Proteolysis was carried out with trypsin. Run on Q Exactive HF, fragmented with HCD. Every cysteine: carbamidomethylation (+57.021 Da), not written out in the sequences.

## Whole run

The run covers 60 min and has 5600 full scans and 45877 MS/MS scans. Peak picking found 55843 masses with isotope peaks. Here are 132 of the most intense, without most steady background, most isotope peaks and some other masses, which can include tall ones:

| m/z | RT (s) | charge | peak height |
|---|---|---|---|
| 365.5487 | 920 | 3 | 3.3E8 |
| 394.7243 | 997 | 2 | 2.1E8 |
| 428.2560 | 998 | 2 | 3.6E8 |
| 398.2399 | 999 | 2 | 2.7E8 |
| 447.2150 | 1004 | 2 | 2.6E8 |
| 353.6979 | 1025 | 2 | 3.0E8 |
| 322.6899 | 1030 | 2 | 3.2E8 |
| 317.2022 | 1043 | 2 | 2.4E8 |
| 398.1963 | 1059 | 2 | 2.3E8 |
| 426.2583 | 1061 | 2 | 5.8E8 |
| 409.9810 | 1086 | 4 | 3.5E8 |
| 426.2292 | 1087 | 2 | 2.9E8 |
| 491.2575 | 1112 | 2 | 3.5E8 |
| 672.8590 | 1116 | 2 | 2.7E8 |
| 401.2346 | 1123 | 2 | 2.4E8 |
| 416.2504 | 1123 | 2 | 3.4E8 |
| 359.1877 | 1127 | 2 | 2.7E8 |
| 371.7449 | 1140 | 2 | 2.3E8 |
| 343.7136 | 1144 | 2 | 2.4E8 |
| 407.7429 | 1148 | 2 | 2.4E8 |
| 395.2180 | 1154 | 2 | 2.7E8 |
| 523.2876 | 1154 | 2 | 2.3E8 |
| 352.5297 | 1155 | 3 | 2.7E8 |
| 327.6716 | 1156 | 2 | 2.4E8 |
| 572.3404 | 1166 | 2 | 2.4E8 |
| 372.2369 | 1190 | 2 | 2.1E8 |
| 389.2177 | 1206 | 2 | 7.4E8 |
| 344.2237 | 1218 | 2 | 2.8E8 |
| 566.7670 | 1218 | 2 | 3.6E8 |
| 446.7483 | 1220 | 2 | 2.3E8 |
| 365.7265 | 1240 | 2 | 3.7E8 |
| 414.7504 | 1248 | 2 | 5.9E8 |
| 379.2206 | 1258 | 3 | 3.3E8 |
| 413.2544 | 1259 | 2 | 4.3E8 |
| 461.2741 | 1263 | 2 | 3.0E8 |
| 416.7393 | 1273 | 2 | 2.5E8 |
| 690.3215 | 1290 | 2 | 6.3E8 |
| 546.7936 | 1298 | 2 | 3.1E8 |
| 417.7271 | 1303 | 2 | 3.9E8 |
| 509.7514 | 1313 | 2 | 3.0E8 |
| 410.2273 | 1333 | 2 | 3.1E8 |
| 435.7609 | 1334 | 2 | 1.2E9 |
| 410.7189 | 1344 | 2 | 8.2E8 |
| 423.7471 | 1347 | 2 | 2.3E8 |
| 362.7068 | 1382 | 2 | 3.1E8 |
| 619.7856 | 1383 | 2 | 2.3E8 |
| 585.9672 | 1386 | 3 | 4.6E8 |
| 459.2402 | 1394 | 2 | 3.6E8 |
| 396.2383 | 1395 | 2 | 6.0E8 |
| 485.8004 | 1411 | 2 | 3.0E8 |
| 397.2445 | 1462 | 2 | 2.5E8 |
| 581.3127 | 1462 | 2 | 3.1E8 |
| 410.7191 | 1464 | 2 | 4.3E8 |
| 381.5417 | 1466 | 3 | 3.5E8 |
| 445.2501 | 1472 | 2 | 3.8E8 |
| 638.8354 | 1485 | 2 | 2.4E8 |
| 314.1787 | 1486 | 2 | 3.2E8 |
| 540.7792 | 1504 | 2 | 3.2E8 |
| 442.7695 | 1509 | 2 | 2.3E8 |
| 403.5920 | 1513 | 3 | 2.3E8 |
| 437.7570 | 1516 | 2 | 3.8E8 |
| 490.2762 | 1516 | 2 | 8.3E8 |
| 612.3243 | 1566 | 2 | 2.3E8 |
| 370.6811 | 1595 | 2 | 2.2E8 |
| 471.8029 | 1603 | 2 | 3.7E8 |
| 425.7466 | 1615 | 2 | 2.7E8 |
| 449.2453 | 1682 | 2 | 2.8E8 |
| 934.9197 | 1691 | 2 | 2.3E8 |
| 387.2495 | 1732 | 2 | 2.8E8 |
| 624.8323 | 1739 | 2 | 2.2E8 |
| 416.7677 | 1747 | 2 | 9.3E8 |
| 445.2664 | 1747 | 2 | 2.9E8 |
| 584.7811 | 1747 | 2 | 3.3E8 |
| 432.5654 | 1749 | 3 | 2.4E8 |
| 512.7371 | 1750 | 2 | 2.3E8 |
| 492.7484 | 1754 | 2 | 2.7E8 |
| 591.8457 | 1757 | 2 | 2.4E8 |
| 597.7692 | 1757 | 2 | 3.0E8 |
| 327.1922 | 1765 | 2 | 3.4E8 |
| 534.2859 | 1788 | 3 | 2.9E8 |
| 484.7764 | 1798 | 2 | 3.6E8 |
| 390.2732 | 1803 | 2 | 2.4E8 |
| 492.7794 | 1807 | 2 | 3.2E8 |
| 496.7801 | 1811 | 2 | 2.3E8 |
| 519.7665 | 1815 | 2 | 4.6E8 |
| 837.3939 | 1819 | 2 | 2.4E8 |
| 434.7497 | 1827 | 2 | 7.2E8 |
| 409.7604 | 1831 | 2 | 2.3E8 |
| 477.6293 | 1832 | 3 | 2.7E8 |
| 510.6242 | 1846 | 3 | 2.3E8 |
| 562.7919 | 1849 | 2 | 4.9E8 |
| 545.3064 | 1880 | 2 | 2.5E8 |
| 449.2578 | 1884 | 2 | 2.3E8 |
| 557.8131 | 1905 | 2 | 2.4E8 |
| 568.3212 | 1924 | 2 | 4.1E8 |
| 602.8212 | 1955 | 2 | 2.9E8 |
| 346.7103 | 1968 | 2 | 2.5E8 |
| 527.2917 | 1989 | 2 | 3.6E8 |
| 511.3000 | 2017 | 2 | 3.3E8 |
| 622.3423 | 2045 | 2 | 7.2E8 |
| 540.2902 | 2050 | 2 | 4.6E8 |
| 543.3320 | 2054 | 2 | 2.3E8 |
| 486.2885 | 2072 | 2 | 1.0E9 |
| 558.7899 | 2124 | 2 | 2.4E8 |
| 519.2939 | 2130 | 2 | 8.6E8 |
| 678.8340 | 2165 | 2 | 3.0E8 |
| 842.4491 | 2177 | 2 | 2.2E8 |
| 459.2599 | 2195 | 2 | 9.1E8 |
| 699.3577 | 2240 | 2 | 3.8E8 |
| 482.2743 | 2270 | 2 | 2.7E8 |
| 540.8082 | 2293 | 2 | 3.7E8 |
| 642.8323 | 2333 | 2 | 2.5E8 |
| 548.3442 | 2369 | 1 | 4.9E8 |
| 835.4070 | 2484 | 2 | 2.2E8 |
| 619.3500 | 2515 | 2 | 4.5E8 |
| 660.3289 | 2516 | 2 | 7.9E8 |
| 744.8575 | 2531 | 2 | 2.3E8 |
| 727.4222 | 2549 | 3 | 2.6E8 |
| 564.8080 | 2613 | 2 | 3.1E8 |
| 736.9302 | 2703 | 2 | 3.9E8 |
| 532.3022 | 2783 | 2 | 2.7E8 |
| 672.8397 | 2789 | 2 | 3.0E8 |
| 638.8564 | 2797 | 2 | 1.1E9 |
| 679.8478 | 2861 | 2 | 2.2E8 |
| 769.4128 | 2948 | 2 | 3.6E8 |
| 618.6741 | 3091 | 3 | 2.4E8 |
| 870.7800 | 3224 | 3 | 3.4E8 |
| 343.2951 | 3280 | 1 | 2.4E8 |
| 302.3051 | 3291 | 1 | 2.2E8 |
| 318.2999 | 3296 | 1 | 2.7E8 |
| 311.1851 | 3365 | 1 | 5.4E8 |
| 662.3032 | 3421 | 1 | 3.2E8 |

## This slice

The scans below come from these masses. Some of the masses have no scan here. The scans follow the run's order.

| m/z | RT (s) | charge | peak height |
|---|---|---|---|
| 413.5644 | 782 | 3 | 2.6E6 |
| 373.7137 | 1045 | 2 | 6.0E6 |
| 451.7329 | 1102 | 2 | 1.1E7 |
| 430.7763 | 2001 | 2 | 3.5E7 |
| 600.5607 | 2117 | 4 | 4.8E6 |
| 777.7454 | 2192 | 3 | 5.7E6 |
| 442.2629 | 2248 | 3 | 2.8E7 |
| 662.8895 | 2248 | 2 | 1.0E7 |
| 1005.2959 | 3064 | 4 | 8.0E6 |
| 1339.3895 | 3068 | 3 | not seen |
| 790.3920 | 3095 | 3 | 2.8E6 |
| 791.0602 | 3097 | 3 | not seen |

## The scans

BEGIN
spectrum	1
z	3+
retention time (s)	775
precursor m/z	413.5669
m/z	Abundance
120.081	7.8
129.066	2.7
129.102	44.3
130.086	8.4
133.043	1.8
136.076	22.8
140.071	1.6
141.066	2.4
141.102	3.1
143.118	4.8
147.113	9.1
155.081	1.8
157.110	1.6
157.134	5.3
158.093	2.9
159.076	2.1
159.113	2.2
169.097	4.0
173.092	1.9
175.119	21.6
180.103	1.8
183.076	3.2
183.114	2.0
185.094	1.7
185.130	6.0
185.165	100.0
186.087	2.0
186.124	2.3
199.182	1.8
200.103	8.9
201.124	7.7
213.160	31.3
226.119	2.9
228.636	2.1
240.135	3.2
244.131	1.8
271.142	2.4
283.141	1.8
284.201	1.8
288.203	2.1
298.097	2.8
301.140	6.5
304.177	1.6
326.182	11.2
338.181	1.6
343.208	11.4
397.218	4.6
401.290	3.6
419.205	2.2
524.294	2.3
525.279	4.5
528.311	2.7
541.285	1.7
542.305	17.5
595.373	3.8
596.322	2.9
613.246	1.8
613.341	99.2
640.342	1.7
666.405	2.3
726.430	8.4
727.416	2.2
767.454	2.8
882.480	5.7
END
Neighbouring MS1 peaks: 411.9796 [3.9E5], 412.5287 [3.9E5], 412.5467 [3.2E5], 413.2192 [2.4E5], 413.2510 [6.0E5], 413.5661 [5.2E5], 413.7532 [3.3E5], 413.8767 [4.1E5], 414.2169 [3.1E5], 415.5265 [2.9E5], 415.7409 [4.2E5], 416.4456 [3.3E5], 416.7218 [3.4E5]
Assigned peaks: 175.119 y1 +R | 288.203 y2 +I | 401.290 y3 +L | 595.373 y5 +GH | 666.405 y6 +A | 767.454 y7 +T | 882.480 y8 +D | 157.110 y1-H2O | 158.093 y1-NH3 | 201.124 a2
Best match: VEKDTAGHLIR
Match probability: 90%

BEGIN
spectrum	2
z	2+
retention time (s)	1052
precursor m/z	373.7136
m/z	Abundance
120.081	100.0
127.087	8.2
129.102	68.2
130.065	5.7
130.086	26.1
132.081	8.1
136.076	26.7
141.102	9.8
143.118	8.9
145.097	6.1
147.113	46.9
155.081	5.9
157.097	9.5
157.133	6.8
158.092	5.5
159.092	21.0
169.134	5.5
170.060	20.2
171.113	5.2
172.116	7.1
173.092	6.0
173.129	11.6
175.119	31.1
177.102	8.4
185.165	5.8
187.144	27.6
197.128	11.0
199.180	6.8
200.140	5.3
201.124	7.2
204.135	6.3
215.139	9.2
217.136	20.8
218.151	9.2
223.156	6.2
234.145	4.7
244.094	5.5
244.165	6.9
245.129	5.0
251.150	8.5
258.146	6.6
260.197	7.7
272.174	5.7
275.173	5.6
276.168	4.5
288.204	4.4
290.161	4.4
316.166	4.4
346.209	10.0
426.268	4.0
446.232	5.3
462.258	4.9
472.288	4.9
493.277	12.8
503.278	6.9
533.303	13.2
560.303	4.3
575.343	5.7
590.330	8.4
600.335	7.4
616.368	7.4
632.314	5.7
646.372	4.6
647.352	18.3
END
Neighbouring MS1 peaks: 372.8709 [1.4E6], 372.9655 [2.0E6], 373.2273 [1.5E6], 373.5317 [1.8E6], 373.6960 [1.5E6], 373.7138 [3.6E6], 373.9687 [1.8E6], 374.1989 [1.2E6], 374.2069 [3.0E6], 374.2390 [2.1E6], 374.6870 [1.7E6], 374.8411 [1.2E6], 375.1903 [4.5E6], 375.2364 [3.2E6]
Assigned peaks: 147.113 y1 +K | 275.173 y2 +Q | 346.209 y3 +A | 493.277 y4 +F | 590.330 y5 +P | 647.352 y6 +G | 157.097 b2 +VG | 130.086 y1-NH3 | 258.146 y2-NH3 | 129.102 a2 | 127.087 GP-CO internal | 155.081 GP internal | 245.129 PF internal | 316.166 PFA internal | 120.081 F immonium
Best match: VGPFAQK
Match probability: 95%

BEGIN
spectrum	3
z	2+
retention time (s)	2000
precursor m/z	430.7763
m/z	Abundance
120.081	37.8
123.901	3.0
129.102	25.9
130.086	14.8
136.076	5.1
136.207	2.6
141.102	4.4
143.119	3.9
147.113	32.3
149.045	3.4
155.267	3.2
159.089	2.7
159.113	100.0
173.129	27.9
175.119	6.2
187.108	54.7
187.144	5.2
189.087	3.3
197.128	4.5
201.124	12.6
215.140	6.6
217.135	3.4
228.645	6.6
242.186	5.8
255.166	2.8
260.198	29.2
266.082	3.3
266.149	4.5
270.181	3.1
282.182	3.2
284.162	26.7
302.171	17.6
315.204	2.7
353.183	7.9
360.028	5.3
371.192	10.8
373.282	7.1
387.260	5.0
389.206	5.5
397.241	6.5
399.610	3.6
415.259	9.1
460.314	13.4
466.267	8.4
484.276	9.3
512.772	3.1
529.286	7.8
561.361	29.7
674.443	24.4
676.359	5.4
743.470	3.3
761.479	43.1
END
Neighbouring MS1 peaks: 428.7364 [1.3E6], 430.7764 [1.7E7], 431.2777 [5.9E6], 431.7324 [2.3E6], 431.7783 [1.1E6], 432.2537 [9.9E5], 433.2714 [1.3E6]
Assigned peaks: 147.113 y1 +K | 260.198 y2 +L | 373.282 y3 +L | 460.314 y4 +S | 561.361 y5 +T | 674.443 y6 +I | 761.479 y7 +S | 187.108 b2 +VS | 129.102 y1-H2O | 130.086 y1-NH3 | 242.186 y2-H2O | 743.470 y7-H2O | 282.182 b3-H2O | 159.113 a2 | 173.129 SI-CO internal | 187.144 IT-CO internal | 189.087 TS internal | 197.128 IT-H2O internal | 201.124 SI internal | 215.140 IT internal | 284.162 SIT-H2O internal | 302.171 SIT internal | 389.206 SITS internal | 415.259 ITSL internal
Best match: VSITSLLK
Match probability: 99%

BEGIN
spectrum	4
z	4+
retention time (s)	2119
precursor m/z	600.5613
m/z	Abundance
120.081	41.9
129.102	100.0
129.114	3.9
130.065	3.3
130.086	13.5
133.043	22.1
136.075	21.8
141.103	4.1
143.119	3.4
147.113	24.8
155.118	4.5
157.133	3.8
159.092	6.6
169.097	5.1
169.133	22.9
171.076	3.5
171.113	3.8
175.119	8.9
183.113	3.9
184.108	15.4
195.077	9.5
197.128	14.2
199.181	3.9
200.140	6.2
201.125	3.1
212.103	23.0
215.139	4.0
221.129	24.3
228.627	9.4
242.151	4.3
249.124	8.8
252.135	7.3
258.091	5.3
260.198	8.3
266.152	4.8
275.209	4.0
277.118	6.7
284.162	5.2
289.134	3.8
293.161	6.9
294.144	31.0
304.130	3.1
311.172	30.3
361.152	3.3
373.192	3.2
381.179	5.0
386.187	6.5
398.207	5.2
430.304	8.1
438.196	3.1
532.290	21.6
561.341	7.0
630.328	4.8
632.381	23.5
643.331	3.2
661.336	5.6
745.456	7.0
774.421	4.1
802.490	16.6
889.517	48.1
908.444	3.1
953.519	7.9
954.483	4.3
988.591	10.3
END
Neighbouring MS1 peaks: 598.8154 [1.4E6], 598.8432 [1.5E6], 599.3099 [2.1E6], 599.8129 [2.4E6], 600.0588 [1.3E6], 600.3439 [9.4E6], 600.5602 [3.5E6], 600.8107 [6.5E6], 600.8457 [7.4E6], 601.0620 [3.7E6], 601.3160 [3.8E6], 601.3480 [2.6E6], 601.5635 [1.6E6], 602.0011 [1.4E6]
Assigned peaks: none
Best match: no reliable match

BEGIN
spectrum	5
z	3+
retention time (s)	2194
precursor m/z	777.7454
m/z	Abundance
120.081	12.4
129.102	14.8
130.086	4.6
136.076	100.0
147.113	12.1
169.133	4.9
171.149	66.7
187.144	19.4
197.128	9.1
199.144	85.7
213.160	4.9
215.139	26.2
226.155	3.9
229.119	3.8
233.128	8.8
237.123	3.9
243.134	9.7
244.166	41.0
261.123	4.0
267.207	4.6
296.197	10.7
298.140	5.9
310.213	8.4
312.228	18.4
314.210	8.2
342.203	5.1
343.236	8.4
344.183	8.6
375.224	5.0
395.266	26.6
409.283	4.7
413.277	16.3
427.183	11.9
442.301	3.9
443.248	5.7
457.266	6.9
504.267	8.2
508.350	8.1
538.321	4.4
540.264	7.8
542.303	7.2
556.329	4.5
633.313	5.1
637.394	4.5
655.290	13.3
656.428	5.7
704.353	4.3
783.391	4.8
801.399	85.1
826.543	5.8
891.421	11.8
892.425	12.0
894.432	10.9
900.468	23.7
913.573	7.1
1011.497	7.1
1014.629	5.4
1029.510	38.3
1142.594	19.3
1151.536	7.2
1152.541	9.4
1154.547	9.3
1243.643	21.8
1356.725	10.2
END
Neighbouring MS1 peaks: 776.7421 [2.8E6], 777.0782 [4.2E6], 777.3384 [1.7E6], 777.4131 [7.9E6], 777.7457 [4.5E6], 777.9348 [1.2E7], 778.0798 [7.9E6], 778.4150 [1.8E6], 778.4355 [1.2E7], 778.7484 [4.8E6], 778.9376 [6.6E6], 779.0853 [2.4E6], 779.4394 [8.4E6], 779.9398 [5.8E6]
Assigned peaks: 147.113 y1 +K | 244.166 y2 +P | 343.236 y3 +V | 442.301 y4 +V | 656.428 y6 +TI | 826.543 y8 +GL | 913.573 y9 +S | 1014.629 y10 +T | 542.303 b5 | 891.421 b8 +FSD | 1151.536 b10 +PY | 129.102 y1-H2O | 130.086 y1-NH3 | 226.155 y2-H2O | 296.197 VVP internal | 312.228 IVV internal | 314.210 TIV internal | 409.283 IVVP internal | 413.277 TIVV internal | 120.081 F immonium | 136.076 Y immonium | 892.425 b8 13C | 1152.541 b10 13C
Best match: KGQVEFSDPYYTSGLTIVVPK at M+3
Match probability: 99%

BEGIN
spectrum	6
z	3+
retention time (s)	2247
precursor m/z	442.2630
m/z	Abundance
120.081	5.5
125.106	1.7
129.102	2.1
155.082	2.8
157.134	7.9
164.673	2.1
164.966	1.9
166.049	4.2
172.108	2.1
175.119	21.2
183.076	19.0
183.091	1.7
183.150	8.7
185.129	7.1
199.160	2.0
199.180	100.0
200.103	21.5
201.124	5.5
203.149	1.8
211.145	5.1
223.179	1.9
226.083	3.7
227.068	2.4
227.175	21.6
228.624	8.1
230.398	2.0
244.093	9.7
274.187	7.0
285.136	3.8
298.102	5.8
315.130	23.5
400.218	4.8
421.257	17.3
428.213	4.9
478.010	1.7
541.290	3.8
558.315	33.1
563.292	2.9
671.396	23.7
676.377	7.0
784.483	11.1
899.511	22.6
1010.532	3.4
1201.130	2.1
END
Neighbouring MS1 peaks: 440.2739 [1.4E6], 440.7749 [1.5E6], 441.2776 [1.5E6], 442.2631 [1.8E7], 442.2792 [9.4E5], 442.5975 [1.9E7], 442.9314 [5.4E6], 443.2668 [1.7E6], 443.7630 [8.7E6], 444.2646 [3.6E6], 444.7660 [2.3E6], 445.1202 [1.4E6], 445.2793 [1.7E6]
Assigned peaks: 175.119 y1 +R | 274.187 y2 +V | 421.257 y3 +F | 558.315 y4 +H | 671.396 y5 +I | 784.483 y6 +I | 899.511 y7 +D | 227.175 b2 +LL | 199.180 a2 | 157.134 LA-CO internal | 172.108 AQ-CO internal | 185.129 LA internal | 200.103 AQ internal | 244.093 QD internal | 285.136 HF internal | 315.130 AQD internal | 428.213 LAQD internal | 120.081 F immonium
Best match: LLAQDIIHFVR
Match probability: 99%

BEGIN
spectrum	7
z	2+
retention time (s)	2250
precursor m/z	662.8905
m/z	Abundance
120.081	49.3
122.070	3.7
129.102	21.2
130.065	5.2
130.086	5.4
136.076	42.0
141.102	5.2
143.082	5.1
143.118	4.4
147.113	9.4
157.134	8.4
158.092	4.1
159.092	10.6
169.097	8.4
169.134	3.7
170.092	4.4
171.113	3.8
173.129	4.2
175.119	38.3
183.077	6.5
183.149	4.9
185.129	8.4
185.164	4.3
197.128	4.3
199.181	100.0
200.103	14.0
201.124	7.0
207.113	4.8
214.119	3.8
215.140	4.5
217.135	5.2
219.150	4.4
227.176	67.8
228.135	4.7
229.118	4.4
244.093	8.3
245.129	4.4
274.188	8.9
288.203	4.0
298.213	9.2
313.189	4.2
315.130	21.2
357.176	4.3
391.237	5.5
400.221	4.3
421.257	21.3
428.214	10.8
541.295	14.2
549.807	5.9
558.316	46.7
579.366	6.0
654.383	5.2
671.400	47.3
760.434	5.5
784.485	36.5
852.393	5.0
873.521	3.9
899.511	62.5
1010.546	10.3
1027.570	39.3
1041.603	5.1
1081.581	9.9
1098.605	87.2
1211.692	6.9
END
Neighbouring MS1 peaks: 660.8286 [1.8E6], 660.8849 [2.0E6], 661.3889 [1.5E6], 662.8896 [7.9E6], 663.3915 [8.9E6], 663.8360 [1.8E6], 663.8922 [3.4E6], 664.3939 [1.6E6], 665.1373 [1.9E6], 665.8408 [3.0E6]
Same neutral mass as scan 6, in a different charge state and at about the same time. Recurring here: scan 6's b2, y1, y2, y3, y4, y5, y6 and y7.
Assigned peaks: 175.119 y1 +R | 274.188 y2 +V | 421.257 y3 +F | 558.316 y4 +H | 671.400 y5 +I | 784.485 y6 +I | 899.511 y7 +D | 1027.570 y8 +Q | 1098.605 y9 +A | 549.807 y9++ | 1211.692 y10 +L | 227.176 b2 +LL | 298.213 b3 +A | 541.295 b5 +QD | 654.383 b6 +I | 158.092 y1-NH3 | 1010.546 y8-NH3 | 1081.581 y9-NH3 | 199.181 a2 | 157.134 LA-CO internal | 185.129 LA internal | 200.103 AQ internal | 201.124 DI-CO internal | 229.118 DI internal | 244.093 QD internal | 313.189 LAQ internal | 315.130 AQD internal | 357.176 QDI internal | 428.214 LAQD internal | 120.081 F immonium
Best match: LLAQDIIHFVR
Match probability: 99%

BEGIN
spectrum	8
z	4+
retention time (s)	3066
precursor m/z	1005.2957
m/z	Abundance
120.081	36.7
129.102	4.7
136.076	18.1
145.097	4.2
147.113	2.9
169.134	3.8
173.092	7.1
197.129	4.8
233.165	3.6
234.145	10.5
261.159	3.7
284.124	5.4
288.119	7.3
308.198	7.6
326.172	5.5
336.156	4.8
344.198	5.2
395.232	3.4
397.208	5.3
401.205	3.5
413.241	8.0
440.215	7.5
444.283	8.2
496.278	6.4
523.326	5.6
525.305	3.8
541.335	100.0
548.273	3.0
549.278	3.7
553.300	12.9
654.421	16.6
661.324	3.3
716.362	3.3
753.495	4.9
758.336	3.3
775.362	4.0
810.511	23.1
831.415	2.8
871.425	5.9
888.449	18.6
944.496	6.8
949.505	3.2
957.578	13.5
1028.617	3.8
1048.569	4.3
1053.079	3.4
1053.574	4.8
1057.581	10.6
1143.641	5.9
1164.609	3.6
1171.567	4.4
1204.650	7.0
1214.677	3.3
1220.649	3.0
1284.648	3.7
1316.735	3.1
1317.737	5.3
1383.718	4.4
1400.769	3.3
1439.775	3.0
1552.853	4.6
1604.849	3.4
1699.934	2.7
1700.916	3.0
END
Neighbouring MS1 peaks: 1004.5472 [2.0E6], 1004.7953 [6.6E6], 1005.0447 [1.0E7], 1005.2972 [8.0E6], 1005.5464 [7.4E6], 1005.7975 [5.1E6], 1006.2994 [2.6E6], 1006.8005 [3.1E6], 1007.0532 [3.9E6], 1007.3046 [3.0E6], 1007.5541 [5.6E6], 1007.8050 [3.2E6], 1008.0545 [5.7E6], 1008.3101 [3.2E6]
Assigned peaks: 147.113 y1 +K | 234.145 y2 +S | 444.283 y4 +PI | 541.335 y5 +P | 654.421 y6 +L | 753.495 y7 +V | 810.511 y8 +G | 957.578 y9 +F | 1028.617 y10 +A | 1143.641 y11 +D | 1214.677 y12 +A | 1316.735 y26++ | 173.092 b2 +TA | 336.156 b3 +Y | 661.324 b6 +PVE | 775.362 b7 +N | 888.449 b8 +I | 1171.567 b11 +PDA | 1284.648 b12 +L | 1383.718 b13 +V | 1220.649 b24++ | 129.102 y1-H2O | 523.326 y5-H2O | 758.336 b7-NH3 | 871.425 b8-NH3 | 145.097 a2 | 169.134 PV-CO internal | 197.129 PV internal | 233.165 IF-CO internal | 261.159 IF internal | 284.124 PDA internal | 288.119 TAD internal | 308.198 LPP internal | 326.172 PVE internal | 395.232 PPIS internal | 397.208 IPDA internal | 401.205 LTAD internal | 440.215 PVEN internal | 496.278 PDALV internal | 549.278 PSIGGH internal | 553.300 PVENI internal | 120.081 F immonium | 136.076 Y immonium
Best match: TAYPVENIPDALVPSIGGHPNAIIFLTADAFGVLPPISK at M+3
Match probability: 98%

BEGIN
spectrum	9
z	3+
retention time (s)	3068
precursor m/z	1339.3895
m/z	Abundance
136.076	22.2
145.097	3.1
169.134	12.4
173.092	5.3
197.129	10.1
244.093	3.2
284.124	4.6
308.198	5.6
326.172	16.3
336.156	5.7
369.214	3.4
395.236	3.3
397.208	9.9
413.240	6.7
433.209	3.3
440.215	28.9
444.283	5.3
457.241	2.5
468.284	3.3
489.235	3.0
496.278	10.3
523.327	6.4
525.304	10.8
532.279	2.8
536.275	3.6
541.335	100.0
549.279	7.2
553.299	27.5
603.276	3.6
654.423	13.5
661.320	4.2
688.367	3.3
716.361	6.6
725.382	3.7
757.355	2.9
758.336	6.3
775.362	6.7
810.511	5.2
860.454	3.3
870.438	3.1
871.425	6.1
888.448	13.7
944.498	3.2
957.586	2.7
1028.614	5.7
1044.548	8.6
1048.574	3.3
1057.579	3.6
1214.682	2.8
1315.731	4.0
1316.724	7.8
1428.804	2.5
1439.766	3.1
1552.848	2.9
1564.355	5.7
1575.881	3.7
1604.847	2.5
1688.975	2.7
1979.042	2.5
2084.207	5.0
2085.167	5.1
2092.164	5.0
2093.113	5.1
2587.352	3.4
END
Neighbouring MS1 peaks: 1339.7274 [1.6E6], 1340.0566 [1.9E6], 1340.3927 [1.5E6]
Assigned peaks: 444.283 y4 | 541.335 y5 +P | 654.423 y6 +L | 810.511 y8 +GV | 957.586 y9 +F | 1028.614 y10 +A | 1214.682 y12 +AD | 1315.731 y13 +T | 1428.804 y14 +L | 1575.881 y15 +F | 1688.975 y16 +I | 2084.207 y20 | 1316.724 y26++ | 1564.355 y31++ | 173.092 b2 +TA | 336.156 b3 +Y | 433.209 b4 +P | 532.279 b5 +V | 661.320 b6 +E | 775.362 b7 +N | 888.448 b8 +I | 2587.352 b25 | 523.327 y5-H2O | 757.355 b7-H2O | 758.336 b7-NH3 | 870.438 b8-H2O | 871.425 b8-NH3 | 145.097 a2 | 860.454 a8 | 169.134 PV-CO internal | 197.129 PV internal | 244.093 EN internal | 284.124 PDA internal | 308.198 LPP internal | 326.172 PVE internal | 397.208 IPDA internal | 440.215 PVEN internal | 489.235 YPVE internal | 496.278 PDALV internal | 549.279 PSIGGH internal | 553.299 PVENI internal | 136.076 Y immonium
Best match: TAYPVENIPDALVPSIGGHPNAIIFLTADAFGVLPPISK at M+1
Match probability: 99%

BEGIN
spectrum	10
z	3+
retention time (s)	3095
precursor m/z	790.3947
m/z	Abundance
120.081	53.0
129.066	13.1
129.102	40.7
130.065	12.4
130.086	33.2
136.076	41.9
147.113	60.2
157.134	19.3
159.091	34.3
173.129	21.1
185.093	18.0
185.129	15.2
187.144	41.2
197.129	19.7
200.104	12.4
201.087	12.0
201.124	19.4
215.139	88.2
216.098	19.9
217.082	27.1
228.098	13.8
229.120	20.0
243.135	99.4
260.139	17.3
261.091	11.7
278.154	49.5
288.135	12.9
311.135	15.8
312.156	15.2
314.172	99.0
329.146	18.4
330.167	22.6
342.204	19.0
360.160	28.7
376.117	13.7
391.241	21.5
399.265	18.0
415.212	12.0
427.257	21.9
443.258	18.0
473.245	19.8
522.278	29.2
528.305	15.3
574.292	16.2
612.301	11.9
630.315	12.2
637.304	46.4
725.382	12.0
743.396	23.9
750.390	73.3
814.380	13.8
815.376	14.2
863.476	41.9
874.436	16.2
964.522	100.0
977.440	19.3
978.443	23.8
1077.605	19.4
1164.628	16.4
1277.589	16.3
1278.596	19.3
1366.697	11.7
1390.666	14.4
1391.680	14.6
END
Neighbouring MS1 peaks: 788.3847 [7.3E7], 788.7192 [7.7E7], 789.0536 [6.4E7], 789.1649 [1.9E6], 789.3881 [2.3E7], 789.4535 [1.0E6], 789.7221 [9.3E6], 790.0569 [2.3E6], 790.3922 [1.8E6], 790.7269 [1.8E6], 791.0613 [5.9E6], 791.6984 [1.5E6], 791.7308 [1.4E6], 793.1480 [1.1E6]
Assigned peaks: 147.113 y1 +K | 278.154 y2 +M | 391.241 y3 +I | 522.278 y4 +M | 637.304 y5 +D | 750.390 y6 +L | 863.476 y7 +L | 964.522 y8 +T | 1077.605 y9 +I | 1366.697 y12 +DSS | 243.135 b2 +IE | 314.172 b3 +A | 427.257 b4 +I | 528.305 b5 +T | 743.396 b7 +SQ | 874.436 b8 +M | 129.102 y1-H2O | 130.086 y1-NH3 | 725.382 b7-H2O | 215.139 a2 | 157.134 AI-CO internal | 173.129 SI-CO internal | 185.129 AI internal | 201.087 EA internal | 201.124 SI internal | 216.098 SQ internal | 229.120 LD internal | 261.091 ME internal | 342.204 LLD internal | 360.160 LDM internal | 376.117 MED internal | 473.245 LLDM internal
Best match: IEAITSQMEDSSITLLDMIMK
Match probability: 99%

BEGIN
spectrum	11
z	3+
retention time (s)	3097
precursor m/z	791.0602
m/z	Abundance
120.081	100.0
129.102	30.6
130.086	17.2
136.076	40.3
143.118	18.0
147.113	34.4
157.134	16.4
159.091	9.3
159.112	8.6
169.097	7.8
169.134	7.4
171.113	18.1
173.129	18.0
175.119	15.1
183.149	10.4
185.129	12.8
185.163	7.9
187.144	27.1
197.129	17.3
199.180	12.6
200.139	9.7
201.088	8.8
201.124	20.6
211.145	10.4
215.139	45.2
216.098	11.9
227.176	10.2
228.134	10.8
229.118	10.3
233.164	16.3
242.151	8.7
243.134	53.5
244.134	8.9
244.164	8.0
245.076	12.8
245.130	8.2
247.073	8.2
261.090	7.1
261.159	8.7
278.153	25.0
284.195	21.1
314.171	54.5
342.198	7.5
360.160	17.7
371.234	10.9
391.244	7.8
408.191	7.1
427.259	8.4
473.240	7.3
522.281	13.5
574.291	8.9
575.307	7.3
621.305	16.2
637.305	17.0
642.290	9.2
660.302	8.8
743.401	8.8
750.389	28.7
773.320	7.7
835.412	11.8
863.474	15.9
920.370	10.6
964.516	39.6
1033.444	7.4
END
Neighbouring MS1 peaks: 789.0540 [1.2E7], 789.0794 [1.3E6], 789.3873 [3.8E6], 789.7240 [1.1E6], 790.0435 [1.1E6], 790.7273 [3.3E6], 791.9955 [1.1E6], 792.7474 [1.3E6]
Assigned peaks: 147.113 y1 +K | 278.153 y2 +M | 522.281 y4 +MI | 637.305 y5 +D | 750.389 y6 +L | 863.474 y7 +L | 964.516 y8 +T | 243.134 b2 +IE | 314.171 b3 +A | 427.259 b4 +I | 743.401 b7 +TSQ | 129.102 y1-H2O | 130.086 y1-NH3 | 215.139 a2 | 360.160 LDM internal | 473.240 LLDM internal
Best match: IEAITSQMEDSSITLLDMIMK at M+2
Match probability: 99%

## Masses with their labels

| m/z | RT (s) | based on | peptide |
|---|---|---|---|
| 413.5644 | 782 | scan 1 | VEKDTAGHLIR |
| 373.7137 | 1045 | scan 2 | VGPFAQK |
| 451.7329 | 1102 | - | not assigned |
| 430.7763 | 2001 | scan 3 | VSITSLLK |
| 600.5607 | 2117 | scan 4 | not assigned |
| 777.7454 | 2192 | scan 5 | KGQVEFSDPYYTSGLTIVVPK at M+3 |
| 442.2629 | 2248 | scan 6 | LLAQDIIHFVR |
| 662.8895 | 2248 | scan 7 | LLAQDIIHFVR |
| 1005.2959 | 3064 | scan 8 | TAYPVENIPDALVPSIGGHPNAIIFLTADAFGVLPPISK at M+3 |
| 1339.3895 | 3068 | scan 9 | TAYPVENIPDALVPSIGGHPNAIIFLTADAFGVLPPISK at M+1 |
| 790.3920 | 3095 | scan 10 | IEAITSQMEDSSITLLDMIMK |
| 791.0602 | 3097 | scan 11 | IEAITSQMEDSSITLLDMIMK at M+2 |